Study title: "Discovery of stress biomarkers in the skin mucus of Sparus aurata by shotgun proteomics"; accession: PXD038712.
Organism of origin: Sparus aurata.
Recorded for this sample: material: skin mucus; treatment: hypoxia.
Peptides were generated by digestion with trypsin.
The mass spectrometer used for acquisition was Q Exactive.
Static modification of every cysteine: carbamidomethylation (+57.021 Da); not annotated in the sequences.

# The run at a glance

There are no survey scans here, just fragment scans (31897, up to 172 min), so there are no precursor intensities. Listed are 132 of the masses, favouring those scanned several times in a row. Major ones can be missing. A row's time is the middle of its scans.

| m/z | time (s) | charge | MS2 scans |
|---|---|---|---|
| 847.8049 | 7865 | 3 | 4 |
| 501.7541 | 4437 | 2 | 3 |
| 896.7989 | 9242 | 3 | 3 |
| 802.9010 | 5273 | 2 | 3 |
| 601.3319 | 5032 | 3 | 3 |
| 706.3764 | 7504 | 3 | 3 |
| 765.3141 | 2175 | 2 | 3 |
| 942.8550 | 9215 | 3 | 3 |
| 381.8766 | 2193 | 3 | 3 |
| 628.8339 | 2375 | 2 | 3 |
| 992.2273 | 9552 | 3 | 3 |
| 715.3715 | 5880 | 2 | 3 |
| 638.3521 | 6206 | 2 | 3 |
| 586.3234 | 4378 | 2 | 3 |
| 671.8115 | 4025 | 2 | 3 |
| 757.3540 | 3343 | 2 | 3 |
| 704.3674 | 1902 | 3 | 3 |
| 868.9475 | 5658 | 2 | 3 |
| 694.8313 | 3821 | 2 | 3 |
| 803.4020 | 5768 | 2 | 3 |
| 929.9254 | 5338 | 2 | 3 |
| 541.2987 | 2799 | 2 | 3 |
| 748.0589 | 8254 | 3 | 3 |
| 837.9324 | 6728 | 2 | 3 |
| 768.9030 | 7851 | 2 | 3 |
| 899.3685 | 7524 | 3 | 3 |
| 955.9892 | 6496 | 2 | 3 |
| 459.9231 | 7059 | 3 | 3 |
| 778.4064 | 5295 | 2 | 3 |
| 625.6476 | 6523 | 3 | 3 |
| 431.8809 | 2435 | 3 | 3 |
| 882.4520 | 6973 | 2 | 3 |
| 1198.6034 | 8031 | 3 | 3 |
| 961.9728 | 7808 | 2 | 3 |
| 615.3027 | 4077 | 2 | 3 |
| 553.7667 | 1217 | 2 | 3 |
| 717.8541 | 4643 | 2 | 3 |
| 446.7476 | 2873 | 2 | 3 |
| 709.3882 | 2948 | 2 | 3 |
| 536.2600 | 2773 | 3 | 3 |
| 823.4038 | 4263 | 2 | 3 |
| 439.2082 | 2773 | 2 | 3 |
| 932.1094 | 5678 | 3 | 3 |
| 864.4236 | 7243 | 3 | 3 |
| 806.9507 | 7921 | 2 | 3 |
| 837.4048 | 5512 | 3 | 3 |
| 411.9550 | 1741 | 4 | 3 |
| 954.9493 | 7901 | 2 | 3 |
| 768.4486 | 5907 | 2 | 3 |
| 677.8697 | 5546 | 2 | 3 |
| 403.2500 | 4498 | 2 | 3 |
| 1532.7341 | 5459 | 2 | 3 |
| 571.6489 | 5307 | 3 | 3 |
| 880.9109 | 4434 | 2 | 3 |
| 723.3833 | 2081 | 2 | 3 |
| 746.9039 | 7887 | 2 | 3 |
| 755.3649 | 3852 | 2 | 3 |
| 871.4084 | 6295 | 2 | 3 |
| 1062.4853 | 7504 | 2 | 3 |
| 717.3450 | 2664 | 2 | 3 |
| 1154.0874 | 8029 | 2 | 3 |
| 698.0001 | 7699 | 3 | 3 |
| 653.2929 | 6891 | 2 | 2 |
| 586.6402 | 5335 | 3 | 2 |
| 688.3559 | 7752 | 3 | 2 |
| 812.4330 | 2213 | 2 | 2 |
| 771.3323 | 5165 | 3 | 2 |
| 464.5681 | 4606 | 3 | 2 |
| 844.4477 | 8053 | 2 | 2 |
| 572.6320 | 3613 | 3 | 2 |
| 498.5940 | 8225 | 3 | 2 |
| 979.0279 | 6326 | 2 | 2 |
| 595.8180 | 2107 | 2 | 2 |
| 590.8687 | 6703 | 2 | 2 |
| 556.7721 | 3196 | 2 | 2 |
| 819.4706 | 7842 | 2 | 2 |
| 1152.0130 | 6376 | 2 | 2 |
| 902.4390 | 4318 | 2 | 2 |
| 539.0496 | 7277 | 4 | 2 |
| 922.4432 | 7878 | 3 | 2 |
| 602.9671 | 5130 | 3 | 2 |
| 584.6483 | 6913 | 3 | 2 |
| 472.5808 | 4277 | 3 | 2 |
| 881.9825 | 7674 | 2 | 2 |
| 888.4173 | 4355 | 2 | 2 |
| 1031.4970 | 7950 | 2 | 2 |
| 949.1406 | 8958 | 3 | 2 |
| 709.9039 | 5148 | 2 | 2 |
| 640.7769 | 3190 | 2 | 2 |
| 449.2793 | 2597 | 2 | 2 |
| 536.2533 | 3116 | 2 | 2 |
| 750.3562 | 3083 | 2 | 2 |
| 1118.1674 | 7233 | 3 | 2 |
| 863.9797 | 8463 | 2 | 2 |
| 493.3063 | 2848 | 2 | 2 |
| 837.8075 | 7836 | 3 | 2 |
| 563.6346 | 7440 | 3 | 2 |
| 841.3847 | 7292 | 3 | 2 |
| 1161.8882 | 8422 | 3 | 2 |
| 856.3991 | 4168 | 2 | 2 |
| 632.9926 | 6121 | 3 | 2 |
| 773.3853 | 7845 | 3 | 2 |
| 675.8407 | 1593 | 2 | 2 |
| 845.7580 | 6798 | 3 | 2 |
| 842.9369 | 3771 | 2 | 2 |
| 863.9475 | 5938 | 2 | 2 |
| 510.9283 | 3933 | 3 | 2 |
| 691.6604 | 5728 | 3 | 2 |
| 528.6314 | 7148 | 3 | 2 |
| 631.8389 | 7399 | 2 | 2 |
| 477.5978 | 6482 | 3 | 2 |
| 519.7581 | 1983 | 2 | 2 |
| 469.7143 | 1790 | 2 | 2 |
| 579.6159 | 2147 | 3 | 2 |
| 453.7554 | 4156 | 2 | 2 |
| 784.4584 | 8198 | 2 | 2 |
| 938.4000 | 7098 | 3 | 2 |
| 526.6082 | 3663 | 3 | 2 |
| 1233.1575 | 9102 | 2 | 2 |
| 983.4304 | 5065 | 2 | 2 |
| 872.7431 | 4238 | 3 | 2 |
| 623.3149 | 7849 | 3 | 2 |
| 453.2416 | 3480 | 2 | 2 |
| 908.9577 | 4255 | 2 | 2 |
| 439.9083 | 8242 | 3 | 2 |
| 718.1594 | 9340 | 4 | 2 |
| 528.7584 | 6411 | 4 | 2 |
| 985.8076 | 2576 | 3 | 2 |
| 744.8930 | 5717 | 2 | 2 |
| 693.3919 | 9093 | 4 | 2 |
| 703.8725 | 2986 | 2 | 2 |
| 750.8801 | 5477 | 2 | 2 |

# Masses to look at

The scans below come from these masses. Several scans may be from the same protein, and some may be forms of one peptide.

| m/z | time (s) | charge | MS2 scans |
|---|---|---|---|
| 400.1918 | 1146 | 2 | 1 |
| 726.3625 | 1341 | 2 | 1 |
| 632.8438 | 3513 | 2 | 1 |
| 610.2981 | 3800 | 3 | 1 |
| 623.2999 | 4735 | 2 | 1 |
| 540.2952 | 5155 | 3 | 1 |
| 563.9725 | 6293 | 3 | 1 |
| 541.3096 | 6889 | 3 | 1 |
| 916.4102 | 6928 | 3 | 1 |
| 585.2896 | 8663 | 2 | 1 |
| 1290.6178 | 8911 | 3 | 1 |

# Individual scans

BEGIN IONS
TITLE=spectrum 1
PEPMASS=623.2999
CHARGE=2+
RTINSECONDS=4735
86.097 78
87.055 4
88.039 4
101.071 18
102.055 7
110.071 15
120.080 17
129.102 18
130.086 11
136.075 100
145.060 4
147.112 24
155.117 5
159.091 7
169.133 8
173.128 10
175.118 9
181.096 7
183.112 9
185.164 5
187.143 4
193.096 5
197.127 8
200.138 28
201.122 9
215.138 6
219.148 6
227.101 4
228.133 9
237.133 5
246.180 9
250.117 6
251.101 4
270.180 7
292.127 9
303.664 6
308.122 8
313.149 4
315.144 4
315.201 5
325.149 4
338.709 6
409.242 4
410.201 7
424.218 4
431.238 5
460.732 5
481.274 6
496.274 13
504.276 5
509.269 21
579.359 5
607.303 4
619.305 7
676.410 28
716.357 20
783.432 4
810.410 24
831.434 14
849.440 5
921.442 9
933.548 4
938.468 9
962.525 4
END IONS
Proposed peptide: SGYQWQSYVK
Conf.: 99%
Fragment annotation: {"147.112": "y1", "246.180": "y2", "409.242": "y3", "496.274": "y4", "810.410": "y6", "938.468": "y7", "145.060": "b2", "308.122": "b3", "129.102": "y1-H2O", "130.086": "y1-NH3", "607.303": "y5-NH3", "303.664": "y5-H2O++", "921.442": "y7-NH3", "460.732": "y7-H2O++", "101.071": "immonium Q", "136.075": "immonium Y", "159.091": "immonium W"}

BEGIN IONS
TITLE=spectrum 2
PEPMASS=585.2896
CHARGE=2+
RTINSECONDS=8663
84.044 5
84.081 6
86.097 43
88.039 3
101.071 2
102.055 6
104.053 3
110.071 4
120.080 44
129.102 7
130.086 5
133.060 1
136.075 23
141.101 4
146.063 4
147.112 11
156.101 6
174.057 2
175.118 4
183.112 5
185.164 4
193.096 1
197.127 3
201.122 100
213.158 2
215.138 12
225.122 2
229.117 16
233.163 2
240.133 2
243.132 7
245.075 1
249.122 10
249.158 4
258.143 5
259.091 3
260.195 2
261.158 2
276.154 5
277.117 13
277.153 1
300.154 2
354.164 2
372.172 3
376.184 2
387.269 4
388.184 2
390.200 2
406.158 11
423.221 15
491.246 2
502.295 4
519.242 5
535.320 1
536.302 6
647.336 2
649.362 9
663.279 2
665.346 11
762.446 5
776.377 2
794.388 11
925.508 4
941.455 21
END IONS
Proposed peptide: DIFEEIFEK
Conf.: 99%
Fragment annotation: {"147.112": "y1", "276.154": "y2", "423.221": "y3", "536.302": "y4", "665.346": "y5", "794.388": "y6", "941.455": "y7", "229.117": "b2", "376.184": "b3", "129.102": "y1-H2O", "130.086": "y1-NH3", "258.143": "y2-H2O", "647.336": "y5-H2O", "776.377": "y6-H2O", "88.039": "a1", "201.122": "a2", "215.138": "internal EI-CO", "225.122": "internal EI-H2O", "233.163": "internal IF-CO", "243.132": "internal EI", "249.122": "internal FE-CO", "259.091": "internal EE", "261.158": "internal IF", "277.117": "internal FE", "354.164": "internal EEI-H2O", "372.172": "internal EEI", "390.200": "internal IFE", "406.158": "internal FEE", "519.242": "internal IFEE", "84.044": "immonium E-H2O", "84.081": "immonium K-NH3", "86.097": "immonium L/I", "102.055": "immonium E", "120.080": "immonium F"}

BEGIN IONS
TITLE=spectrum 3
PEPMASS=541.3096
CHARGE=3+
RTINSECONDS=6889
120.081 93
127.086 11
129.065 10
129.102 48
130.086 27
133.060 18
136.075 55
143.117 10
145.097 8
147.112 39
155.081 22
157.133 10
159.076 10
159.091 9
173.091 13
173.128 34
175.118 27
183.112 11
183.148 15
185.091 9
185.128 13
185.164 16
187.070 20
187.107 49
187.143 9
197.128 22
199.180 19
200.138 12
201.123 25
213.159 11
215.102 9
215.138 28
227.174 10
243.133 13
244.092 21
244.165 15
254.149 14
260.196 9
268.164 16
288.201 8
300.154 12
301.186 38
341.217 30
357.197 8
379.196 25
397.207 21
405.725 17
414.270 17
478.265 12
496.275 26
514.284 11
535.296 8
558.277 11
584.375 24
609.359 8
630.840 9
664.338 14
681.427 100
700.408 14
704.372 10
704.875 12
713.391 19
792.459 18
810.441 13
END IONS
Proposed peptide: ELATVLADQPGLLGPK
Conf.: 99%
Fragment annotation: {"147.112": "y1", "244.165": "y2", "301.186": "y3", "414.270": "y4", "584.375": "y6", "681.427": "y7", "341.217": "y7++", "243.133": "b2", "514.284": "b5", "129.102": "y1-H2O", "130.086": "y1-NH3", "792.459": "y8-NH3", "397.207": "b4-H2O", "496.275": "b5-H2O", "609.359": "b6-H2O", "215.138": "a2", "268.164": "internal PGL", "300.154": "internal LAD"}

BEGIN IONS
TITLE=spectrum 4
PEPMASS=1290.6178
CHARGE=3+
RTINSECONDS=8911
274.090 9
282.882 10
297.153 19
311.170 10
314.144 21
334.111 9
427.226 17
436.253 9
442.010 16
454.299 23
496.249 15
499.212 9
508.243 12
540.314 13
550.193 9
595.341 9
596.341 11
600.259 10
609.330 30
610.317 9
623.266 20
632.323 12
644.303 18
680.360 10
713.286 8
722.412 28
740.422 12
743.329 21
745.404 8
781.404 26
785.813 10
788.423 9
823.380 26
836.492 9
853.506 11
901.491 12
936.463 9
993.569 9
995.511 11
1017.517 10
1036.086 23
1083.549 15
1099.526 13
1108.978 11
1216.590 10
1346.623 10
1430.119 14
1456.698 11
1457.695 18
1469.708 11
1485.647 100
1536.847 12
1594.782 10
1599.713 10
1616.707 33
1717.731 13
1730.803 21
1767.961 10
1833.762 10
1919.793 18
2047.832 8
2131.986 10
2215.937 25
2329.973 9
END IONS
Proposed peptide: NAQLLSLISAPSTMLNPAQSDTMPCEYLSLDTMEK
Conf.: 99%
Fragment annotation: {"508.243": "y4", "623.266": "y5", "823.380": "y7", "936.463": "y8", "1099.526": "y9", "1485.647": "y12", "743.329": "y12++", "1717.731": "y14", "1919.793": "y16", "2047.832": "y17", "2215.937": "y19", "2329.973": "y20", "1430.119": "y25++", "314.144": "b3", "427.226": "b4", "540.314": "b5", "740.422": "b7", "853.506": "b8", "609.330": "b6-H2O", "610.317": "b6-NH3", "722.412": "b7-H2O", "993.569": "b10-H2O", "297.153": "internal PAQ", "499.212": "internal PAQSD", "550.193": "internal PCEY", "600.259": "internal PAQSDT", "644.303": "internal PSTMLN"}

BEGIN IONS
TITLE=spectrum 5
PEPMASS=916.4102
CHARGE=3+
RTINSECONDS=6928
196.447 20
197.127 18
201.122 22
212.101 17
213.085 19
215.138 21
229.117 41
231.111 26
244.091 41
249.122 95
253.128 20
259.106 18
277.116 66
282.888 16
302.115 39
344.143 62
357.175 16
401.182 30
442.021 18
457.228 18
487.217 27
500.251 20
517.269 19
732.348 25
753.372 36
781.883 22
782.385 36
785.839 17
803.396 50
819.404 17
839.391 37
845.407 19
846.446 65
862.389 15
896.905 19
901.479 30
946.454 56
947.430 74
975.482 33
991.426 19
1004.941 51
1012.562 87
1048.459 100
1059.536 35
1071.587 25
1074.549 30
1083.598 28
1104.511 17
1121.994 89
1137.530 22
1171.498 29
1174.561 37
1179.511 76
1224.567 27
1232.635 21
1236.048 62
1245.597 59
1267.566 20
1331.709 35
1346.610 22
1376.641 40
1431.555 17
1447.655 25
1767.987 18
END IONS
Proposed peptide: EFIDFSDTDDVFRNQDQGTPASSR
Conf.: 99%
Fragment annotation: {"517.269": "y5", "803.396": "y8", "732.348": "y13++", "781.883": "y14++", "839.391": "y15++", "896.905": "y16++", "947.430": "y17++", "1004.941": "y18++", "1048.459": "y19++", "1121.994": "y20++", "1179.511": "y21++", "1236.048": "y22++", "277.116": "b2", "259.106": "b2-H2O", "487.217": "b4-H2O", "785.839": "b13-NH3++", "249.122": "a2", "357.175": "internal TPAS", "782.385": "y14++ iso1"}
Probable co-eluting peptide: IDDLMADITEQQDVAR (2+), giving b2 229.117, b3 344.143, b4 457.228, y7 845.407, y8 946.454, y9 1059.536, y10 1174.561, y11 1245.597, y12 1376.641

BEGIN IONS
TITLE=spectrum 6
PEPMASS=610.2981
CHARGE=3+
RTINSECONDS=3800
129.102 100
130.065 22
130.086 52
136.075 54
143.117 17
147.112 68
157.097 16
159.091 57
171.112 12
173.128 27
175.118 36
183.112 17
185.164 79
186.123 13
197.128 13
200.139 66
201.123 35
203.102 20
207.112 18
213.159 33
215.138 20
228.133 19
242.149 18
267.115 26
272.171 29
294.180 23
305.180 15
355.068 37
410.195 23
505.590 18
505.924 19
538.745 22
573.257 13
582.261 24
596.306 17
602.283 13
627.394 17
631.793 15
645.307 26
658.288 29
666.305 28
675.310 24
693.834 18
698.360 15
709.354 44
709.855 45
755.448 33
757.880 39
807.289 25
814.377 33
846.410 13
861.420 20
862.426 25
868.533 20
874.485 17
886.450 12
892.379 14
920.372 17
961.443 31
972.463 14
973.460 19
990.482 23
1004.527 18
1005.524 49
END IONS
Proposed peptide: HQRPQGDQESVSWFK
Conf.: 99%
Fragment annotation: {"147.112": "y1", "294.180": "y2", "846.410": "y14++", "410.195": "b7++", "538.745": "b9++", "582.261": "b10++", "631.793": "b11++", "675.310": "b12++", "129.102": "y1-H2O", "130.086": "y1-NH3", "203.102": "b3-NH3++", "573.257": "b10-H2O++", "666.305": "b12-H2O++", "159.091": "immonium W"}
Probable co-eluting peptide: RGENSNVGFIQLNRPK (3+), giving y5 627.394, b6 658.288, y6 755.448, b8 814.377, y7 868.533, b9 961.443

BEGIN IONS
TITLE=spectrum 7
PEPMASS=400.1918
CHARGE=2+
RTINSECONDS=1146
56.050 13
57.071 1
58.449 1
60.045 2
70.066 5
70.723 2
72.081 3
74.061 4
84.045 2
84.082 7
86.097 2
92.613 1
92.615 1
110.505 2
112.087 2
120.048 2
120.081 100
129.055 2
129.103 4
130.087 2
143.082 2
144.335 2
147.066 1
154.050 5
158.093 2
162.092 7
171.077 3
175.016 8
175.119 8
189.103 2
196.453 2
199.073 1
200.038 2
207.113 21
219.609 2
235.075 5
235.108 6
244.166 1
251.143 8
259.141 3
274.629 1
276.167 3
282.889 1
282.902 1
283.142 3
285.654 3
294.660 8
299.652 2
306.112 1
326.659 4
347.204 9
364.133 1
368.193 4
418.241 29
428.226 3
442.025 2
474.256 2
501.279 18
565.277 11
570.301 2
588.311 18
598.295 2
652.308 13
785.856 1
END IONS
Proposed peptide: FSM[Oxidation]AATR
Conf.: 99%
Fragment annotation: {"175.119": "y1", "276.167": "y2", "347.204": "y3", "418.241": "y4", "565.277": "y5", "283.142": "y5++", "652.308": "y6", "326.659": "y6++", "235.108": "b2", "158.093": "y1-NH3", "259.141": "y2-NH3", "501.279": "y5-CH4SO", "251.143": "y5-CH4SO++", "274.629": "y5-NH3++", "588.311": "y6-CH4SO", "294.660": "y6-CH4SO++", "364.133": "b3-H2O", "207.113": "a2", "368.193": "prec-CH4SO++", "143.082": "internal AA", "235.075": "internal SM[Oxidation]", "306.112": "internal SM[Oxidation]A", "60.045": "immonium S", "74.061": "immonium T", "112.087": "immonium R-NH3", "120.081": "immonium F"}

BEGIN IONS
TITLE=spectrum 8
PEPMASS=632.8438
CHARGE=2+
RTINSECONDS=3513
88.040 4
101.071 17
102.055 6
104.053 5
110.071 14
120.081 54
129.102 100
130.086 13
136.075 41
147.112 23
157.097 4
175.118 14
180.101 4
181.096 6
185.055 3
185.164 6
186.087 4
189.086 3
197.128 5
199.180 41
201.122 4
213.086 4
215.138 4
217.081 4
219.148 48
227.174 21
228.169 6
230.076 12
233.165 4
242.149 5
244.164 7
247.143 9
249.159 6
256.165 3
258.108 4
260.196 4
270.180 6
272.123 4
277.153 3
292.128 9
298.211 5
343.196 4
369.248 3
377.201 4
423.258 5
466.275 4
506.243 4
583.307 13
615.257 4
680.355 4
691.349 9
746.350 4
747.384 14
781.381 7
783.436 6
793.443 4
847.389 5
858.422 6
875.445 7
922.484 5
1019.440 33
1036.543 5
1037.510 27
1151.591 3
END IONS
Proposed peptide: VKDEIQEYLK
Conf.: 99%
Fragment annotation: {"147.112": "y1", "260.196": "y2", "423.258": "y3", "680.355": "y5", "793.443": "y6", "922.484": "y7", "1037.510": "y8", "583.307": "y9++", "228.169": "b2", "343.196": "b3", "129.102": "y1-H2O", "130.086": "y1-NH3", "88.040": "immonium D", "101.071": "immonium Q", "102.055": "immonium E", "136.075": "immonium Y"}

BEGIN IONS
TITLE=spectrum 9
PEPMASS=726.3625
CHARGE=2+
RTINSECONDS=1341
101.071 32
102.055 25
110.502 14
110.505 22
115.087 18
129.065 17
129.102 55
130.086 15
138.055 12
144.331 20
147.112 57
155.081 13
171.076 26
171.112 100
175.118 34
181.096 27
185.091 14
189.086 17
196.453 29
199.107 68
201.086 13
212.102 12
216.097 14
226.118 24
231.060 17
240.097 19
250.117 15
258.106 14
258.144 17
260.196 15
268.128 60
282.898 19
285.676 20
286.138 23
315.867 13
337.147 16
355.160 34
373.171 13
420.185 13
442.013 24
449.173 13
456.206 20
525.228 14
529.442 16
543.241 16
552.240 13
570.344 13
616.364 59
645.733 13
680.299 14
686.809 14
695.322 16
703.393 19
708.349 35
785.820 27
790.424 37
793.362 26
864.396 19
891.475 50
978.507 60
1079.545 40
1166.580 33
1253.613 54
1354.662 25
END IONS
Proposed peptide: PTSSTSTSSPSTALK
Conf.: 99%
Fragment annotation: {"147.112": "y1", "260.196": "y2", "616.364": "y6", "703.393": "y7", "790.424": "y8", "891.475": "y9", "978.507": "y10", "1079.545": "y11", "1166.580": "y12", "1253.613": "y13", "1354.662": "y14", "199.107": "b2", "286.138": "b3", "373.171": "b4", "129.102": "y1-H2O", "130.086": "y1-NH3", "181.096": "b2-H2O", "268.128": "b3-H2O", "355.160": "b4-H2O", "456.206": "b5-H2O", "543.241": "b6-H2O", "171.112": "a2", "258.144": "a3", "171.076": "internal TS-H2O", "185.091": "internal SP", "189.086": "internal TS"}

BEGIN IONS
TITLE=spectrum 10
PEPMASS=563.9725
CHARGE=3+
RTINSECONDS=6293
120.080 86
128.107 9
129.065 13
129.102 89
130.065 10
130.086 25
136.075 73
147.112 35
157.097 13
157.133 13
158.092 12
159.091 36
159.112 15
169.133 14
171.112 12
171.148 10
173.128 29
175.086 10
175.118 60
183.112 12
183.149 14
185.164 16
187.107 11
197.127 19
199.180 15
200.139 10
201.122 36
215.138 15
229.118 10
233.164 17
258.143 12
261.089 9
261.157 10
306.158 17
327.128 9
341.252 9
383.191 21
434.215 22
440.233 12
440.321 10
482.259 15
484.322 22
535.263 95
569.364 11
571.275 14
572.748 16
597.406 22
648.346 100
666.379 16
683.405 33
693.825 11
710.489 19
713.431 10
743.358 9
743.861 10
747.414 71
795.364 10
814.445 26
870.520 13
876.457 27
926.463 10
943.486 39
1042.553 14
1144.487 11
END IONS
Proposed peptide: KLVVENMEVLTQMR
Conf.: 99%
Fragment annotation: {"175.118": "y1", "306.158": "y2", "434.215": "y3", "535.263": "y4", "648.346": "y5", "747.414": "y6", "876.457": "y7", "341.252": "b3", "440.321": "b4", "569.364": "b5", "683.405": "b6", "814.445": "b7", "943.486": "b8", "1042.553": "b9", "158.092": "y1-NH3", "666.379": "b6-NH3", "926.463": "b8-NH3"}

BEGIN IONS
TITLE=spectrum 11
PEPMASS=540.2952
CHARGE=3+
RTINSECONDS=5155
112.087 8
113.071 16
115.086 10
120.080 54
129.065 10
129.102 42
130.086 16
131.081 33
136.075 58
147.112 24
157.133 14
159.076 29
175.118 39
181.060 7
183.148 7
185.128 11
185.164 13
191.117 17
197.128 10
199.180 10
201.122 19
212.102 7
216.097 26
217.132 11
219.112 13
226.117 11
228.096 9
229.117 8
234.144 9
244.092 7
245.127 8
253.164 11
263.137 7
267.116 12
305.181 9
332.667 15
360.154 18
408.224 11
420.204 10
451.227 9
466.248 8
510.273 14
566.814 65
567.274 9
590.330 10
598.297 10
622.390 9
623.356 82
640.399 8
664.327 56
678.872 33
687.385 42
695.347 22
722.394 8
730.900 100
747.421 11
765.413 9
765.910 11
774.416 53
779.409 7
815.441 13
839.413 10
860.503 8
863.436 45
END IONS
Proposed peptide: ASSQIIRPAPFFER
Conf.: 99%
Fragment annotation: {"175.118": "y1", "451.227": "y3", "226.117": "y3++", "598.297": "y4", "695.347": "y5", "863.436": "y7", "510.273": "y8++", "566.814": "y9++", "623.356": "y10++", "687.385": "y11++", "730.900": "y12++", "774.416": "y13++", "159.076": "b2", "678.872": "y11-NH3++", "722.394": "y12-NH3++", "765.413": "y13-H2O++", "765.910": "y13-NH3++", "228.096": "b3-H2O", "131.081": "a2", "216.097": "internal SQ", "217.132": "internal PF-CO", "245.127": "internal PF", "112.087": "immonium R-NH3", "120.080": "immonium F"}

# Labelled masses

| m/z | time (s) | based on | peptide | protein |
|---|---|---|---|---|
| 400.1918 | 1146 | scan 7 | FSM[Oxidation]AATR | TMOD3 |
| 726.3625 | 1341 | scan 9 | PTSSTSTSSPSTALK | RREB1 |
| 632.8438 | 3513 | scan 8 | VKDEIQEYLK | NACHT, LRR and PYD domains-containing protein 5-like (A0A671TP04) |
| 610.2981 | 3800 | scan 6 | HQRPQGDQESVSWFK | ARMT1 |
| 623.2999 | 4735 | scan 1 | SGYQWQSYVK | ARMT1 |
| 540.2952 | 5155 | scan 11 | ASSQIIRPAPFFER | EPB41L3 |
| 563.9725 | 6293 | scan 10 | KLVVENMEVLTQMR | NCKAP1 |
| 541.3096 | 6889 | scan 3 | ELATVLADQPGLLGPK | NCKAP1 |
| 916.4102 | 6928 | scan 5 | EFIDFSDTDDVFRNQDQGTPASSR | XPO4 |
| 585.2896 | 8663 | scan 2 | DIFEEIFEK | IDH2 |
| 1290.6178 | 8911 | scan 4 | NAQLLSLISAPSTMLNPAQSDTMPCEYLSLDTMEK | NCKAP1 |

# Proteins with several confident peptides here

- Scans 1 and 6: 2 peptides of Sugar phosphate phosphatase (ARMT1, A0A671VN35). These scans cover residues 102-116 and 323-332 of its 452 residues.
- Scans 3, 4 and 10: 3 peptides of Nck-associated protein 1 (NCKAP1, A0A671VT59). These scans cover residues 232-266, 358-373 and 874-887 of its 1134 residues.